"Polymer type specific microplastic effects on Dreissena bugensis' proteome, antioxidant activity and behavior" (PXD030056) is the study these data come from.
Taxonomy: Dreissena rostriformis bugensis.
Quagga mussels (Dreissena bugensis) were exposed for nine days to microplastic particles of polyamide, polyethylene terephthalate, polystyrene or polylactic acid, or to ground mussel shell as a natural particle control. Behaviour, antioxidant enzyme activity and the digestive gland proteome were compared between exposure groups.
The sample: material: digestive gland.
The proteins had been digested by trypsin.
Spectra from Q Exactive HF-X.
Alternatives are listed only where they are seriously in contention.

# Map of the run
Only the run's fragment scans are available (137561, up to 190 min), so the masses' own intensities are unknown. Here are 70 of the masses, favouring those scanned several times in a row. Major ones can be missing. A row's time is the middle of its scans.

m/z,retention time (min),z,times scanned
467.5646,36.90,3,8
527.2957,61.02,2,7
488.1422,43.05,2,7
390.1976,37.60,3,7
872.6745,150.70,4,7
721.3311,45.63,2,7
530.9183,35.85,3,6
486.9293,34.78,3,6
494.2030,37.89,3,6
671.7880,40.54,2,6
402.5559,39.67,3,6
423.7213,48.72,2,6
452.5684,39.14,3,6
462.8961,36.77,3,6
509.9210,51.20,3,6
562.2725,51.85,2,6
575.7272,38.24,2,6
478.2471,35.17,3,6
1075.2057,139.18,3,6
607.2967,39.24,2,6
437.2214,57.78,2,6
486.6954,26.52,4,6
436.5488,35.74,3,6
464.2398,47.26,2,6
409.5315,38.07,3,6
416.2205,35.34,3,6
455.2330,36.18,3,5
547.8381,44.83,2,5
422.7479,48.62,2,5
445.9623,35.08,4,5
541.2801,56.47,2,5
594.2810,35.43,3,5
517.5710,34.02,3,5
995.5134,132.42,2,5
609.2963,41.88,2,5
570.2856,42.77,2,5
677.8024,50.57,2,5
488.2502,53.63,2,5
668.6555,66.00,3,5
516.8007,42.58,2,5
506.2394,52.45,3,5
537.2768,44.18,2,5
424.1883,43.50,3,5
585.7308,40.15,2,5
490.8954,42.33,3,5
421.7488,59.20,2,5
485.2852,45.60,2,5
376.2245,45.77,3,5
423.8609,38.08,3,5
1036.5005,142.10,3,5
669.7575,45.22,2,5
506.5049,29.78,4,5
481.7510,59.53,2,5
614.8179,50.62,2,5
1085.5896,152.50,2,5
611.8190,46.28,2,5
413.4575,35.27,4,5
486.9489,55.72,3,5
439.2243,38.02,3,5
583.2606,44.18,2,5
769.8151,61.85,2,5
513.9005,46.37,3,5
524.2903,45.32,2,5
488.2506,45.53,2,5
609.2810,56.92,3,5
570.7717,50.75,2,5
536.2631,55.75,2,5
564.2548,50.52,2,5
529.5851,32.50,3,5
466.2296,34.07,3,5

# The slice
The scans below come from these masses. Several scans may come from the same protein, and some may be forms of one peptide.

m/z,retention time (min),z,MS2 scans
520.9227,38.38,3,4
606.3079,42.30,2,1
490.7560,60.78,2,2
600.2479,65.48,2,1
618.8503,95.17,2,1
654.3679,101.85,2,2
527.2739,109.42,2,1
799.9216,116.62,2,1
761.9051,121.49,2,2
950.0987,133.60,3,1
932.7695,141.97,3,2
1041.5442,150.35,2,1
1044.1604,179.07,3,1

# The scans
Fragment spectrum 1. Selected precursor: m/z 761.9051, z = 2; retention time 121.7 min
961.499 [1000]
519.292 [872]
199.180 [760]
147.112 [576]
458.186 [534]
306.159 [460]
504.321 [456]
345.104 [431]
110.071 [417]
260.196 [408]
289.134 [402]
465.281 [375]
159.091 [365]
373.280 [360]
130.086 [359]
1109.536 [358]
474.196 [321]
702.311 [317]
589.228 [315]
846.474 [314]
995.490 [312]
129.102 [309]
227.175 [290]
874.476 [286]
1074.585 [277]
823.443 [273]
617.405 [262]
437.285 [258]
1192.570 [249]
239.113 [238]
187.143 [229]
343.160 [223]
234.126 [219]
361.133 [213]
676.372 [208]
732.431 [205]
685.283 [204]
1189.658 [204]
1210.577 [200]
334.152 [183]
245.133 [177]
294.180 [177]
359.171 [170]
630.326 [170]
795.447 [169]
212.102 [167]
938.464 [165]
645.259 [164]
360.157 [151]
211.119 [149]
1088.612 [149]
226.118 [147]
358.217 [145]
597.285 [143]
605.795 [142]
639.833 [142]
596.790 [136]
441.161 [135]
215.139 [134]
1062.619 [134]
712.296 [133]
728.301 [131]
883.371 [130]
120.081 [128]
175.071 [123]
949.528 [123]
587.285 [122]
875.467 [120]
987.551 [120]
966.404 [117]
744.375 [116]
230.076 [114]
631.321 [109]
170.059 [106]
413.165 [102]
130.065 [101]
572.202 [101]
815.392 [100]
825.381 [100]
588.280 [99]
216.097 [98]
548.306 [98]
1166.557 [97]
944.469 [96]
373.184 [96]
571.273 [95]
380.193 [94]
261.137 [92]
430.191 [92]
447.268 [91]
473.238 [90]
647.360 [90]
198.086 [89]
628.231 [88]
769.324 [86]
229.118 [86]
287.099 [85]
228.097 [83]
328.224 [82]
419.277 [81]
Leading candidate: WFTTLINQPQFK (99%)
Protein: Elongation factor-1 gamma (DPMN_094530, A0A9D4L4W7, Dreissena polymorpha)
Matched peaks: 120.081 [imm. F], 129.102 [y1-H2O], 130.086 [y1-NH3], 147.112 [y1], 159.091 [imm. W], 294.180 [y2], 306.159 [a2], 328.224 [internal-TLI], 334.152 [b2], 373.184 [internal-PQF], 519.292 [y4], 630.326 [y5-NH3], 631.321 [b5-H2O], 647.360 [y5], 744.375 [y6-NH3], 874.476 [y7], 987.551 [y8], 1088.612 [y9], 1189.658 [y10]

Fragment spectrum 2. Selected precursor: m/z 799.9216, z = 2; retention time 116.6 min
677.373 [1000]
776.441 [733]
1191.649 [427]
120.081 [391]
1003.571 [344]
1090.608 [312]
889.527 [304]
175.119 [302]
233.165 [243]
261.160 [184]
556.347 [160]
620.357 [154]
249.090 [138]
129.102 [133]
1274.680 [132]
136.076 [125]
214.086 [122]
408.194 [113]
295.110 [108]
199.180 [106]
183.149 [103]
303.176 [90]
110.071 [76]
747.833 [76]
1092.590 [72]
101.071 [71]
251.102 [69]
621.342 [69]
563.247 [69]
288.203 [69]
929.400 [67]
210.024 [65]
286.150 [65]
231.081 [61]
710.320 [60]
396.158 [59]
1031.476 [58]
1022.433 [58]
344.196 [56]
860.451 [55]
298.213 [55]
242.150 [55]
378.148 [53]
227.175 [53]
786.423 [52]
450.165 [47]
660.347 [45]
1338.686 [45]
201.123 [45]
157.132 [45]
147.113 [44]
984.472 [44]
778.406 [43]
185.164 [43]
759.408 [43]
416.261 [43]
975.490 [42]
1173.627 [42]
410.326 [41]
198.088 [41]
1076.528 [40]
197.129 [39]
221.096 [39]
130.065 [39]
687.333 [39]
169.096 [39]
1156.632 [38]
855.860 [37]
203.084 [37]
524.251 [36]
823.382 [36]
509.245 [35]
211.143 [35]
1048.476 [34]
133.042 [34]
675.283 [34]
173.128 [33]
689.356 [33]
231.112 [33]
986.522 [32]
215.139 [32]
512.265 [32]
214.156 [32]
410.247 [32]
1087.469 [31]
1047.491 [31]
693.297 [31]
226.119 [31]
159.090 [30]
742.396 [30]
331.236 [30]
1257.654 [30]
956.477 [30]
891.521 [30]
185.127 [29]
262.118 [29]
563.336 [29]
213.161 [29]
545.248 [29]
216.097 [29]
Leading candidate: IFM(ox)TSNLVGGFIQR (99%)
Protein: Elongation factor-1 gamma (DPMN_094530, A0A9D4L4W7, Dreissena polymorpha)
Matched peaks: 101.071 [imm. Q], 120.081 [imm. F], 175.119 [y1], 185.164 [internal-LV-CO], 213.161 [internal-LV], 214.156 [internal-IQ-CO], 221.096 [internal-M(ox)T-CO], 231.081 [internal-M(ox)T-H2O], 233.165 [a2], 242.150 [internal-IQ], 249.090 [internal-M(ox)T], 261.160 [b2], 262.118 [internal-GGF], 286.150 [y2-NH3], 295.110 [internal-FM(ox)], 303.176 [y2], 344.196 [b3-CH4SO], 378.148 [internal-FM(ox)T-H2O], 396.158 [internal-FM(ox)T], 408.194 [b3], 416.261 [y3], 450.165 [internal-M(ox)TSN], 509.245 [b4], 563.336 [y4], 620.357 [y5], 660.347 [y6-NH3], 677.373 [y6], 693.297 [b6-NH3], 710.320 [b6], 759.408 [y7-NH3], 776.441 [y7], 889.527 [y8], 1003.571 [y9], 1090.608 [y10], 1173.627 [y11-H2O], 1191.649 [y11], 1274.680 [y12-CH4SO], 1338.686 [y12]

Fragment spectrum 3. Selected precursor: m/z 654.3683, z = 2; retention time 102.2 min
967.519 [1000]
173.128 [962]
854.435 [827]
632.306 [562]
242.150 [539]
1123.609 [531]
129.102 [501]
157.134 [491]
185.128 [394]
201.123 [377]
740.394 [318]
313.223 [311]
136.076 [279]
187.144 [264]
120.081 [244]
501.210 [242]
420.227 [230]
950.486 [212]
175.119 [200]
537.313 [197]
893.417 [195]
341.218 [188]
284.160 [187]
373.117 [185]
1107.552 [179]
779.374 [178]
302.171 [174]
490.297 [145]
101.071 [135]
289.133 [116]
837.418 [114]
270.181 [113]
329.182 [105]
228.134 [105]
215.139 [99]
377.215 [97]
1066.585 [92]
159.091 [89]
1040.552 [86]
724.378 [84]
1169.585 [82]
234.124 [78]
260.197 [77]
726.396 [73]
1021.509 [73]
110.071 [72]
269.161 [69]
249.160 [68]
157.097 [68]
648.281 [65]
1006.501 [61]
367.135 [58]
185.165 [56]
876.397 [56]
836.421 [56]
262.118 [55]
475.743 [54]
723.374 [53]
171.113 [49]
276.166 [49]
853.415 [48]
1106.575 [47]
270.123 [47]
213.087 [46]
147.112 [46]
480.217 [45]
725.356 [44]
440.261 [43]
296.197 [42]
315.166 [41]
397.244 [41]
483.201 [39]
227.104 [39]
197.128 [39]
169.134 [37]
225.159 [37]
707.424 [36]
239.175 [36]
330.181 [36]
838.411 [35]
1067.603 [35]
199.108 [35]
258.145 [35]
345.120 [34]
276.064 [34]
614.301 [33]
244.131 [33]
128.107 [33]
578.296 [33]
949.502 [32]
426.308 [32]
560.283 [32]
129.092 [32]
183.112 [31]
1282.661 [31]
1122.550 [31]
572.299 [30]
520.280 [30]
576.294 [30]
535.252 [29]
Leading candidate: ALGVLNSYLTTR (99%)
Protein: Elongation factor-1 gamma (DPMN_094530, A0A9D4L4W7, Dreissena polymorpha)
Matched peaks: 129.102 [internal-GV-CO], 136.076 [imm. Y], 157.097 [internal-GV], 157.134 [a2], 171.113 [internal-LG], 175.119 [y1], 185.128 [b2], 187.144 [internal-LT-CO], 197.128 [internal-LT-H2O], 215.139 [internal-LT], 228.134 [internal-LN], 242.150 [b3], 270.181 [internal-LGV], 276.166 [y2], 313.223 [a4], 315.166 [internal-LNS], 341.218 [b4], 377.215 [y3], 490.297 [y4], 740.394 [y6], 836.421 [y7-H2O], 854.435 [y7], 949.502 [y8-H2O], 950.486 [y8-NH3], 967.519 [y8], 1066.585 [y9], 1106.575 [y10-NH3], 1123.609 [y10]

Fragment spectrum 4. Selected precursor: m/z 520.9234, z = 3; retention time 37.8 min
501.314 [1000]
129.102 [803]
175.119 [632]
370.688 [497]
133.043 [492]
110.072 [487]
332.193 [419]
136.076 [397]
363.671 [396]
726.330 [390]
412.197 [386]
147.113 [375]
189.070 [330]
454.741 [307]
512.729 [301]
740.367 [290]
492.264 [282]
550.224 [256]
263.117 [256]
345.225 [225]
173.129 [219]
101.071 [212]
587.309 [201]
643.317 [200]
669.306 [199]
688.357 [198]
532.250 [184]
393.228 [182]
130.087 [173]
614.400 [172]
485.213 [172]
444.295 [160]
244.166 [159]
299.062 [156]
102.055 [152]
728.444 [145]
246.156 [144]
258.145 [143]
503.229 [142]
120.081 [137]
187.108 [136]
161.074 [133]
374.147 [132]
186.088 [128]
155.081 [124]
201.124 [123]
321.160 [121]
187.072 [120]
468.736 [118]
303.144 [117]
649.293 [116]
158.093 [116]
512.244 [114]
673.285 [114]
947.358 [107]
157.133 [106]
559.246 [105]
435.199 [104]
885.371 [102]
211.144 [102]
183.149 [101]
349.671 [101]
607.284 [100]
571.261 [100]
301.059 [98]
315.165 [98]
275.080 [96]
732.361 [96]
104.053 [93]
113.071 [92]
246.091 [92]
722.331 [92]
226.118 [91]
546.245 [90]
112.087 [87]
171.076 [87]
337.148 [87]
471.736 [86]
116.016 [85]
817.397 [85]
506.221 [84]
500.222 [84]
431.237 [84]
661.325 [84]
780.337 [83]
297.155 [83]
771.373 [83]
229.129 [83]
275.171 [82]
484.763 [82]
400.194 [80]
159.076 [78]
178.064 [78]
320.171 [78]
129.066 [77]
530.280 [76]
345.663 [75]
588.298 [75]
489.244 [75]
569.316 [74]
Leading candidate: SGDKGNNC(cam)NIGVVAR (99%)
Protein: Terpene utilization protein AtuA (DPMN_097138, A0A9D4R555, Dreissena polymorpha)
Matched peaks: 112.087 [imm. R-NH3], 133.043 [imm. C(cam)], 158.093 [y1-NH3], 175.119 [y1], 229.129 [y2-NH3], 246.156 [y2], 337.148 [b7++], 345.225 [y3], 444.295 [y4], 501.314 [y5], 550.224 [b11-H2O++], 559.246 [b6], 614.400 [y6], 649.293 [b13-H2O++], 673.285 [b7], 728.444 [y7], 947.358 [b9]
Probable second peptide in the scan: RYDDVMSR, 2+, precursor 521.24. Ions: 320.171 [b2], 435.199 [b3], 492.264 [y4], 607.284 [y5], 780.337 [b6], 885.371 [y7]

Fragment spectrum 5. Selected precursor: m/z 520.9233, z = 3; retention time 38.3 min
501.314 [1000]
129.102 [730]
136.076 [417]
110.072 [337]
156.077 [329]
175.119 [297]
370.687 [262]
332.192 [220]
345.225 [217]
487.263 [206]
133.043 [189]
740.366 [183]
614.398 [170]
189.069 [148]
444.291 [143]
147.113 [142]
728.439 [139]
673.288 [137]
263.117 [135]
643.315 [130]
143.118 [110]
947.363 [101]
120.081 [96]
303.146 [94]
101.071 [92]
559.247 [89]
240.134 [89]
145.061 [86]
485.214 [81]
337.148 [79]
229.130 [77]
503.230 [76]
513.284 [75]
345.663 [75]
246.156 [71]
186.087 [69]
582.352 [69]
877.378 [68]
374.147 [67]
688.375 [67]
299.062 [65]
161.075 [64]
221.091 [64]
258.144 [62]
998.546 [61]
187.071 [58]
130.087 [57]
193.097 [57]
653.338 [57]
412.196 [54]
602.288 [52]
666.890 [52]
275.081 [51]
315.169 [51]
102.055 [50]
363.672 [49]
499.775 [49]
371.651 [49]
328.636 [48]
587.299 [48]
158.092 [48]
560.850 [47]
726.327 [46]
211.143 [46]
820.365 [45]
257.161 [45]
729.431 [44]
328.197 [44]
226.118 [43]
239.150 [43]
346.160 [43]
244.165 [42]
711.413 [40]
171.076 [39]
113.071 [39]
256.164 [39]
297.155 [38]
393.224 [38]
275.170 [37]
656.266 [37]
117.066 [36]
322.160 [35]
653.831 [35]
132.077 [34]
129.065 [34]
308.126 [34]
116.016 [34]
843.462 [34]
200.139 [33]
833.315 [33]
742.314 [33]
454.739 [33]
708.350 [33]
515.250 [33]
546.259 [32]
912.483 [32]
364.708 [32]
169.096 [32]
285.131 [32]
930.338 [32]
Same precursor as scan 4. The peaks in common include scan 4's b9, y1, y2, y3, y4, y5, y6 and y7.
Leading candidate: SGDKGNNC(cam)NIGVVAR (99%)
Protein: Terpene utilization protein AtuA (DPMN_097138, A0A9D4R555, Dreissena polymorpha)
Matched peaks: 117.066 [a2], 133.043 [imm. C(cam)], 145.061 [b2], 158.092 [y1-NH3], 175.119 [y1], 229.130 [y2-NH3], 246.156 [y2], 256.164 [internal-GVV], 328.197 [y3-NH3], 328.636 [b7-NH3++], 337.148 [b7++], 345.225 [y3], 444.291 [y4], 501.314 [y5], 515.250 [precursor-NH3+++], 559.247 [b6], 587.299 [y11++], 614.398 [y6], 656.266 [b7-NH3], 673.288 [b7], 711.413 [y7-NH3], 728.439 [y7], 833.315 [b8], 930.338 [b9-NH3], 947.363 [b9]

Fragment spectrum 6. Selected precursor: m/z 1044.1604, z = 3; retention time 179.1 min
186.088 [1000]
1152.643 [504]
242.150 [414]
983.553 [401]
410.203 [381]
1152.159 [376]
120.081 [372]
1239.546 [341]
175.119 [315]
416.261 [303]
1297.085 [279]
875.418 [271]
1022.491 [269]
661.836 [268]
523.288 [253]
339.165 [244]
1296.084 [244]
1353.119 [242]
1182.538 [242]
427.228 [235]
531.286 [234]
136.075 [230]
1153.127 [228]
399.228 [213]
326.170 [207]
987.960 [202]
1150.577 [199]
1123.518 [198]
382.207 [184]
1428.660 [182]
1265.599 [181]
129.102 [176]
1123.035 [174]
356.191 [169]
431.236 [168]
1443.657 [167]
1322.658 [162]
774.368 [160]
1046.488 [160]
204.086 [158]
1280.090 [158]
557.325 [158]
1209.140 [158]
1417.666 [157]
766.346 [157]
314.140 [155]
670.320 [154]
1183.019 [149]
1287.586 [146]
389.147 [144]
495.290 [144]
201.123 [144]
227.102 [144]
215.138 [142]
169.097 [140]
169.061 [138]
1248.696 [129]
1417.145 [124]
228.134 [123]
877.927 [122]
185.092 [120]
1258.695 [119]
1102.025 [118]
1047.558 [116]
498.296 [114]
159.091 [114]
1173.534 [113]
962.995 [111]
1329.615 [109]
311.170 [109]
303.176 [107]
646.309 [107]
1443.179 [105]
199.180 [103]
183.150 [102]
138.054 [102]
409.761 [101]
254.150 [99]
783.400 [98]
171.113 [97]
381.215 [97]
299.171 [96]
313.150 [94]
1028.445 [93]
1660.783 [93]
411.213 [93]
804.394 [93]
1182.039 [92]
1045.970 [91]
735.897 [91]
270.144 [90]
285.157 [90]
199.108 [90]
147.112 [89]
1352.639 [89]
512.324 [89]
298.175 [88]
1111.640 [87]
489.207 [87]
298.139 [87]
Leading candidate: ANIGAILDC(cam)LDSLNTMYDKFTQDDIQR (99%)
Protein: Exocyst complex component 2 (DPMN_178179, A0A9D4EEP1, Dreissena polymorpha)
Matched peaks: 120.081 [imm. F], 136.075 [imm. Y], 169.061 [b2-NH3], 171.113 [internal-IG], 175.119 [y1], 186.088 [b2], 201.123 [internal-SL], 228.134 [internal-NI], 242.150 [internal-IQ], 285.157 [internal-NIG], 299.171 [b3], 303.176 [y2], 339.165 [b4-NH3], 356.191 [b4], 389.147 [internal-LDC(cam)], 399.228 [y3-NH3], 410.203 [b5-NH3], 416.261 [y3], 427.228 [b5], 523.288 [b6-NH3], 531.286 [y4], 646.309 [y5], 774.368 [y6], 875.418 [y7], 987.960 [y16++], 1022.491 [y8], 1046.488 [b19-NH3++], 1102.025 [y18++], 1150.577 [y9], 1173.534 [y19-NH3++], 1182.039 [y19++], 1182.538 [y19++ iso1], 1239.546 [y20++], 1265.599 [y10], 1287.586 [y21-NH3++], 1296.084 [y21++], 1352.639 [y22++], 1428.660 [y11], 1660.783 [y13]

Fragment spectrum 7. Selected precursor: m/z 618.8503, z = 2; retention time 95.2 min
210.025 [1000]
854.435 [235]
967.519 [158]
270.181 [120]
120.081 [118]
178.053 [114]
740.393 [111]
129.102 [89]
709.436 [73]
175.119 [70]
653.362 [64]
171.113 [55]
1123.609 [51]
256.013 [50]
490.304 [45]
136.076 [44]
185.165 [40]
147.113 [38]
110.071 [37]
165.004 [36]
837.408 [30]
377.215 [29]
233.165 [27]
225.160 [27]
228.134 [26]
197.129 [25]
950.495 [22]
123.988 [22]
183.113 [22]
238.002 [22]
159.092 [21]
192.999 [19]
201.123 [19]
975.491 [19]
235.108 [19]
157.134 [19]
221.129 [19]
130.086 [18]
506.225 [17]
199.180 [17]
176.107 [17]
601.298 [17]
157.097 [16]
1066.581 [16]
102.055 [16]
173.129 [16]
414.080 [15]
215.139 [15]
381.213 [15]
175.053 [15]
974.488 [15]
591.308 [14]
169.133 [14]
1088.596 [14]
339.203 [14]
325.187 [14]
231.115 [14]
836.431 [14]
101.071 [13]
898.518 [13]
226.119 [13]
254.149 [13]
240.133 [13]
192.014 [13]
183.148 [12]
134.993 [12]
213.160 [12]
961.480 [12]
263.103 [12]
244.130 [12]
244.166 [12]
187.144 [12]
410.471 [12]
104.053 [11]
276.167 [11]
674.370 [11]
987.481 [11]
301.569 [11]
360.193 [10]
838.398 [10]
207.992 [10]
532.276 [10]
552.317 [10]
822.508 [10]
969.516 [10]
Against scan 3, this peptide measures about 71.04 Da lighter. The peaks in common include that scan's y1, y2, y3, y6, y7, y8, y9 and y10. Moved by the same mass: that scan's b3 to 171.113 (b2 here), b4 to 270.181 (b3 here).
Leading candidate: LGVLNSYLTTR (99%)
Protein: Elongation factor-1 gamma (DPMN_094530, A0A9D4L4W7, Dreissena polymorpha)
Matched peaks: 136.076 [imm. Y], 171.113 [b2], 175.119 [y1], 270.181 [b3], 276.167 [y2], 377.215 [y3], 653.362 [y5], 740.393 [y6], 836.431 [y7-H2O], 837.408 [y7-NH3], 854.435 [y7], 950.495 [y8-NH3], 967.519 [y8], 1066.581 [y9], 1123.609 [y10]

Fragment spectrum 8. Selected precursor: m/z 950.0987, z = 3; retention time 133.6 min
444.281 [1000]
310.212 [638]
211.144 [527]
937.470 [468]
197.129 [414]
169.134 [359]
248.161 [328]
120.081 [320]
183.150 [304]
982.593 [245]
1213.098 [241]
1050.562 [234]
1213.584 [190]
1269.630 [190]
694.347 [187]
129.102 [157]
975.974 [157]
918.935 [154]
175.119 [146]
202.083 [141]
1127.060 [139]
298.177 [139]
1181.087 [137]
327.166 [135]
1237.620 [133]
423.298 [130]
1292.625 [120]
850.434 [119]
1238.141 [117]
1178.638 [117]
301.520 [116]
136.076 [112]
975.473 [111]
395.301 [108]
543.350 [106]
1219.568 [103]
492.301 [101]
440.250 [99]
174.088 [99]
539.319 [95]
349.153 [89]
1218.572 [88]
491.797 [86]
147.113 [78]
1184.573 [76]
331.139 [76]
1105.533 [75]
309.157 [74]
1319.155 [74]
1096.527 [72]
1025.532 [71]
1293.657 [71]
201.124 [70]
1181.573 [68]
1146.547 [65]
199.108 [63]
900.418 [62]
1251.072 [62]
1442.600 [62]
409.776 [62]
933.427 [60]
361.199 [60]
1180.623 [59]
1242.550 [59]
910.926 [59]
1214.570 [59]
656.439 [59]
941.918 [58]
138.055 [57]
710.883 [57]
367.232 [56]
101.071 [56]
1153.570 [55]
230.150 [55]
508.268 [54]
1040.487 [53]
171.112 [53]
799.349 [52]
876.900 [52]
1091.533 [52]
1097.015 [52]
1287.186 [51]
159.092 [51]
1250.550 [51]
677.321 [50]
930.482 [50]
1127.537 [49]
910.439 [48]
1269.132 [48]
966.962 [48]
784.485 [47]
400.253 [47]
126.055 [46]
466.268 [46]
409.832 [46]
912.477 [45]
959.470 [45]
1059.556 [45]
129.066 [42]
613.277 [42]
Leading candidate: unknown

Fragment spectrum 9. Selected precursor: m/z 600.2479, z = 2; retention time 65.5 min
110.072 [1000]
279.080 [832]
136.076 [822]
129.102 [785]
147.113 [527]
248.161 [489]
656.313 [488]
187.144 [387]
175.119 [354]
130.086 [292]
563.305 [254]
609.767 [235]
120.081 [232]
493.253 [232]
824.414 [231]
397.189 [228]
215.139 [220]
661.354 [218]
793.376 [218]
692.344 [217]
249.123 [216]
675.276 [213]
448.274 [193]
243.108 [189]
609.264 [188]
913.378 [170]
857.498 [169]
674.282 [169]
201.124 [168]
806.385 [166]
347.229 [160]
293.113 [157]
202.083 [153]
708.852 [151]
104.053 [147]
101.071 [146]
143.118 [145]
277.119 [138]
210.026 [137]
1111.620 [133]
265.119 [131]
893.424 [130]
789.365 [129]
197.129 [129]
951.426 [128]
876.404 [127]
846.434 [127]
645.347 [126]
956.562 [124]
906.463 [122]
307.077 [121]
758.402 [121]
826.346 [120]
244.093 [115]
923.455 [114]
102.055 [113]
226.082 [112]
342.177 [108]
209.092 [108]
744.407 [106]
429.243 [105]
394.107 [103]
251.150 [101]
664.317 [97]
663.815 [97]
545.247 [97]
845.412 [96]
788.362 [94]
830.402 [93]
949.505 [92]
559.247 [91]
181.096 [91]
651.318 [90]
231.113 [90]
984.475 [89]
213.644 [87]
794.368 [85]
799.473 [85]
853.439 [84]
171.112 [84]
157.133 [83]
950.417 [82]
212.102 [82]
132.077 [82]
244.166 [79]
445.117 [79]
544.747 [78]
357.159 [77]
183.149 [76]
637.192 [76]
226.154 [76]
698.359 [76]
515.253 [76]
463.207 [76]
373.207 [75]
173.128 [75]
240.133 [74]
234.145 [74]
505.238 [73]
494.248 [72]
Leading candidate: C(pyrocam)YSNEDTVTK (75%)
Protein: Elongation factor-1 gamma (DPMN_094530, A0A9D4L4W7, Dreissena polymorpha), if the peptide is right
Matched peaks: 102.055 [imm. E], 129.102 [y1-H2O], 130.086 [y1-NH3], 136.076 [imm. Y], 147.113 [y1], 248.161 [y2], 279.080 [a2], 307.077 [b2], 347.229 [y3], 394.107 [b3], 448.274 [y4], 563.305 [y5], 637.192 [b5], 692.344 [y6], 789.365 [y7-NH3], 806.385 [y7], 893.424 [y8]

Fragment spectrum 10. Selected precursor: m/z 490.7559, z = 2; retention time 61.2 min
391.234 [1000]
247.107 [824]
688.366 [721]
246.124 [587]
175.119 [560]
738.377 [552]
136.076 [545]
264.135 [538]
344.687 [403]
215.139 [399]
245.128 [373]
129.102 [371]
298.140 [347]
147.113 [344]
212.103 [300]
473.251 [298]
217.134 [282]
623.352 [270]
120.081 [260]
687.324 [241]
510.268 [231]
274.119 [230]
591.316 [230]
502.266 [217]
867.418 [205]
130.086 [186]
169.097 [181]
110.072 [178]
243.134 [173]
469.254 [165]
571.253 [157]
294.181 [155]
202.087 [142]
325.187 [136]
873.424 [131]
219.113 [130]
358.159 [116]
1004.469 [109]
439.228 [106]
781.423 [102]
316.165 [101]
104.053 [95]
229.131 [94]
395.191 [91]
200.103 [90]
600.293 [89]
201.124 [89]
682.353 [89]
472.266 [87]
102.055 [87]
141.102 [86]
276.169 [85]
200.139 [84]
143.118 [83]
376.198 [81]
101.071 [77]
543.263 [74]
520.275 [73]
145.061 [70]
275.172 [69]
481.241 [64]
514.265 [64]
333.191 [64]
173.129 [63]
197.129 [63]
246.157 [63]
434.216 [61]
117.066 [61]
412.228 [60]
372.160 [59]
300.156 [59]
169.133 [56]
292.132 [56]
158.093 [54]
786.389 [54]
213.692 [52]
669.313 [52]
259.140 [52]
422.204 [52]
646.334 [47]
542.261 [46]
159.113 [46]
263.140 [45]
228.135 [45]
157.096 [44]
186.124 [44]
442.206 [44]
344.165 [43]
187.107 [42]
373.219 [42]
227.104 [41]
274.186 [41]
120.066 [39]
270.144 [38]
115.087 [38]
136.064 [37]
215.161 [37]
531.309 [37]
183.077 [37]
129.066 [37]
Leading candidate: LEDLAYTR (99%)
Protein: Terpene utilization protein AtuA (DPMN_097138, A0A9D4R555, Dreissena polymorpha)
Matched peaks: 102.055 [imm. E], 136.076 [imm. Y], 158.093 [y1-NH3], 175.119 [y1], 215.139 [a2], 243.134 [b2], 259.140 [y2-NH3], 276.169 [y2], 300.156 [internal-DLA], 358.159 [b3], 422.204 [y3-NH3], 434.216 [y7++], 439.228 [y3], 510.268 [y4], 623.352 [y5], 687.324 [b6-H2O], 738.377 [y6], 867.418 [y7]
Probable second peptide in the scan: GSPNIMSVSMGHGAK, 3+, precursor 491.57. Ions: 145.061 [b2], 147.113 [y1], 275.172 [y3], 412.228 [y4], 469.254 [y5], 600.293 [y6], 786.389 [y8], 873.424 [y9], 1004.469 [y10]

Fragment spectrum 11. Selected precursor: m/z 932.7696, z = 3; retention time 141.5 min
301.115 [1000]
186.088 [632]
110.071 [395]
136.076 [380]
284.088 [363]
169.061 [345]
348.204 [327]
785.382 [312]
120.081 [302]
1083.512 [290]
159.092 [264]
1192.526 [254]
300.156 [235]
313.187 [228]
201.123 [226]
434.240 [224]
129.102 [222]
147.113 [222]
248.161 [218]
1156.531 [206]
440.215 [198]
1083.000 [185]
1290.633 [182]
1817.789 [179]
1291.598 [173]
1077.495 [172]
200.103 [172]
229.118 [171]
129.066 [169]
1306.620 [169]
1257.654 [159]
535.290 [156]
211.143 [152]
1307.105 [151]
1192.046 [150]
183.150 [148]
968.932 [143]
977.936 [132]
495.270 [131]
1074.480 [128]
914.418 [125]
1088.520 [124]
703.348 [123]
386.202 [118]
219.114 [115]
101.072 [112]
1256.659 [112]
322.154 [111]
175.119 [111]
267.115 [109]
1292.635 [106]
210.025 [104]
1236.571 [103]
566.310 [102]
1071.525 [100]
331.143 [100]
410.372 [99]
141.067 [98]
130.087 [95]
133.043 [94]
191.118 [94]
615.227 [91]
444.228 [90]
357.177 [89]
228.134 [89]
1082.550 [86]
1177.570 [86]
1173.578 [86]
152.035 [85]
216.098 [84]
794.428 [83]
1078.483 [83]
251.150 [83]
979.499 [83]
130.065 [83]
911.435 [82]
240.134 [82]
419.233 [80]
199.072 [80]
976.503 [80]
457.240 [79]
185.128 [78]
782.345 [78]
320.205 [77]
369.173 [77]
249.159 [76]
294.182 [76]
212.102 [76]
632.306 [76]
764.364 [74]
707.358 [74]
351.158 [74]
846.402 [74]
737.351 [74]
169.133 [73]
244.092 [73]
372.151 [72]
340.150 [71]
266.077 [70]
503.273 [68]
Leading candidate: GQDLAFPLHPDWQVDYESYTWTK (99%)
Protein: Elongation factor-1 gamma (DPMN_094530, A0A9D4L4W7, Dreissena polymorpha)
Matched peaks: 101.072 [imm. Q], 110.071 [imm. H], 120.081 [imm. F], 129.102 [y1-H2O], 130.087 [y1-NH3], 136.076 [imm. Y], 147.113 [y1], 159.092 [imm. W], 169.061 [b2-NH3], 183.150 [internal-PL-CO], 185.128 [internal-LA], 186.088 [b2], 191.118 [internal-AF-CO], 201.123 [internal-DL-CO], 211.143 [internal-PL], 216.098 [internal-QD-CO], 219.114 [internal-AF], 228.134 [internal-QV], 229.118 [internal-DL], 244.092 [internal-QD], 248.161 [y2], 251.150 [internal-LH], 284.088 [b3-NH3], 300.156 [internal-DLA], 301.115 [b3], 348.204 [internal-PLH], 357.177 [internal-QDL], 434.240 [y3], 495.270 [internal-FPLH], 535.290 [y4], 632.306 [b6], 785.382 [y6], 914.418 [y7], 968.932 [y15-H2O++], 977.936 [y15++], 979.499 [b9], 1074.480 [y17-NH3++], 1077.495 [y8], 1083.000 [y17++], 1156.531 [y18++], 1173.578 [b11-H2O], 1192.046 [y19++], 1192.526 [y9], 1291.598 [y10], 1817.789 [y14]

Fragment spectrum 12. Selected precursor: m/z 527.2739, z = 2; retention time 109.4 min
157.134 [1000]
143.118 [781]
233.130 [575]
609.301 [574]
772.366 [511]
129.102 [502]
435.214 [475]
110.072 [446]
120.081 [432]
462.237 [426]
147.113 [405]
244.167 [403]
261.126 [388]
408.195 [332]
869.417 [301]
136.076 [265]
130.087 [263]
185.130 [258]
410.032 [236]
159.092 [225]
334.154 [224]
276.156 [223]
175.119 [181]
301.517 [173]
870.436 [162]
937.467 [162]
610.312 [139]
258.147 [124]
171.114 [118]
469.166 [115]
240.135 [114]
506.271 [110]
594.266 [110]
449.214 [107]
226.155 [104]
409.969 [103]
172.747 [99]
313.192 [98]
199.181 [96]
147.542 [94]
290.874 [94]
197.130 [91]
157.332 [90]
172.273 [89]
Leading candidate: ALPYFWEK (99%)
Protein: Elongation factor-1 gamma (DPMN_094530, A0A9D4L4W7, Dreissena polymorpha)
Matched peaks: 120.081 [imm. F], 129.102 [y1-H2O], 130.087 [y1-NH3], 136.076 [imm. Y], 147.113 [y1], 157.134 [a2], 159.092 [imm. W], 185.130 [b2], 233.130 [internal-PY-CO], 258.147 [y2-H2O], 261.126 [internal-PY], 276.156 [y2], 334.154 [internal-FW], 408.195 [internal-PYF], 435.214 [y6++], 462.237 [y3], 609.301 [y4], 772.366 [y5], 869.417 [y6]

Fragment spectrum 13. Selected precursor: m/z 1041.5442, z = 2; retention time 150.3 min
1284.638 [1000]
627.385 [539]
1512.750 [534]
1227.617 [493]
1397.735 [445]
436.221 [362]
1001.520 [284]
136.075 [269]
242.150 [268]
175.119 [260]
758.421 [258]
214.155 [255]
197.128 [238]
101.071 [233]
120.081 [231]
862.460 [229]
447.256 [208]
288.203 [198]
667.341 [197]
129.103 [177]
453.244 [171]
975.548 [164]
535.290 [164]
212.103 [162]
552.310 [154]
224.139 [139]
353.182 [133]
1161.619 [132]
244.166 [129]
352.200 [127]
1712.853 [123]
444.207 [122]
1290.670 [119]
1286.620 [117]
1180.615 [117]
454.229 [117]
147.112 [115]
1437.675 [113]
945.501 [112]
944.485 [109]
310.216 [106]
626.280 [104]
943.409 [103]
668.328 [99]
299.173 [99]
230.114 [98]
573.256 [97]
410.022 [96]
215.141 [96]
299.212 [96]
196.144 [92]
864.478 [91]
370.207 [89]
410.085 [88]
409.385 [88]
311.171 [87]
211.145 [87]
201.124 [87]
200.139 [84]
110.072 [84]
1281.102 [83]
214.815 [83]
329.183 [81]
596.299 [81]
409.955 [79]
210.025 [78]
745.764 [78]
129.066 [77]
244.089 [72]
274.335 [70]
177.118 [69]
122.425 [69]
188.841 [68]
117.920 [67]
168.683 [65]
Leading candidate: no peptide assigned

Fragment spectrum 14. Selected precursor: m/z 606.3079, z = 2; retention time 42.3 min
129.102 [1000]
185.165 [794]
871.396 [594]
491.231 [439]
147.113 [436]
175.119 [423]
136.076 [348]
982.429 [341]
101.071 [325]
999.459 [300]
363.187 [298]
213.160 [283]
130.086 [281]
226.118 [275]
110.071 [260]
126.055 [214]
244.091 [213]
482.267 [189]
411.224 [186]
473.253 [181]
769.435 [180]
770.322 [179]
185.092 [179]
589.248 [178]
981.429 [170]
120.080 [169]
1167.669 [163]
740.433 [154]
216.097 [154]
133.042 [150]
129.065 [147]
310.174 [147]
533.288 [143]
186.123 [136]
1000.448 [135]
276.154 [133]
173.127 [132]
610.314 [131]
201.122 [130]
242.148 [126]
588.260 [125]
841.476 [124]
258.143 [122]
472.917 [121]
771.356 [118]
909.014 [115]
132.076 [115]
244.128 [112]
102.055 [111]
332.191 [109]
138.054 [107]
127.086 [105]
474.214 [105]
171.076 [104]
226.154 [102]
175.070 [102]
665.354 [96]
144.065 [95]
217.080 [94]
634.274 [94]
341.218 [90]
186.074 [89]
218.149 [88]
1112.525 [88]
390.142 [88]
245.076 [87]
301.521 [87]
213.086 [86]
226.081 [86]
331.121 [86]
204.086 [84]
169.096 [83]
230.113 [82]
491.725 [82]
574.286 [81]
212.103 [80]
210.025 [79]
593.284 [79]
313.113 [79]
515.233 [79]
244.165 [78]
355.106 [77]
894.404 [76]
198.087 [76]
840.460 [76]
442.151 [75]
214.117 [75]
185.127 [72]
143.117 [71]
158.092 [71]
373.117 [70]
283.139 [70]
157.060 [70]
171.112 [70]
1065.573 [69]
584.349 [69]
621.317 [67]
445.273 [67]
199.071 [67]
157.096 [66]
Leading candidate: VLQTC(cam)QATYK (99%)
Protein: Exocyst complex component 2 (DPMN_178179, A0A9D4EEP1, Dreissena polymorpha)
Matched peaks: 101.071 [imm. Q], 129.102 [y1-H2O], 130.086 [y1-NH3], 133.042 [imm. C(cam)], 136.076 [imm. Y], 147.113 [y1], 185.165 [a2], 213.160 [b2], 310.174 [y2], 341.218 [b3], 390.142 [internal-QTC(cam)], 411.224 [y3], 482.267 [y4], 491.231 [y8-H2O++], 491.725 [y8-NH3++], 593.284 [y5-NH3], 610.314 [y5], 871.396 [y7], 982.429 [y8-NH3], 999.459 [y8], 1112.525 [y9]

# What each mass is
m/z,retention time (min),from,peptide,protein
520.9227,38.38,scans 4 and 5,SGDKGNNC(cam)NIGVVAR,Terpene utilization protein AtuA (A0A9D4R555)
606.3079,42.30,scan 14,VLQTC(cam)QATYK,Exocyst complex component 2 (A0A9D4EEP1)
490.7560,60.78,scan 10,LEDLAYTR,Terpene utilization protein AtuA (A0A9D4R555)
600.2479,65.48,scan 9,C(pyrocam)YSNEDTVTK (uncertain),"Elongation factor-1 gamma (A0A9D4L4W7), if the peptide is right"
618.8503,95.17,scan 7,LGVLNSYLTTR,Elongation factor-1 gamma (A0A9D4L4W7)
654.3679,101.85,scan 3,ALGVLNSYLTTR,Elongation factor-1 gamma (A0A9D4L4W7)
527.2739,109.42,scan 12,ALPYFWEK,Elongation factor-1 gamma (A0A9D4L4W7)
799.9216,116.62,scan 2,IFM(ox)TSNLVGGFIQR,Elongation factor-1 gamma (A0A9D4L4W7)
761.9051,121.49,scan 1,WFTTLINQPQFK,Elongation factor-1 gamma (A0A9D4L4W7)
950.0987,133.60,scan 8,unknown,-
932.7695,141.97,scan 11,GQDLAFPLHPDWQVDYESYTWTK,Elongation factor-1 gamma (A0A9D4L4W7)
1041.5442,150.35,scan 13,unknown,-
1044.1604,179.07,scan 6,ANIGAILDC(cam)LDSLNTMYDKFTQDDIQR,Exocyst complex component 2 (A0A9D4EEP1)

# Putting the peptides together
- Scans 1, 2, 3, 7, 11 and 12: 6 peptides of Elongation factor-1 gamma (DPMN_094530, A0A9D4L4W7, Dreissena polymorpha). These scans cover residues 59-70, 111-122, 230-237, 259-272 and 303-325 of its 362 residues. Scan 9 may belong here too.
- Scans 4, 5 and 10: 2 peptides of Terpene utilization protein AtuA (DPMN_097138, A0A9D4R555, Dreissena polymorpha). These scans cover residues 152-174 of its 264 residues.
- Scans 6 and 14: 2 peptides of Exocyst complex component 2 (DPMN_178179, A0A9D4EEP1, Dreissena polymorpha). These scans cover residues 51-77 and 577-586 of its 753 residues.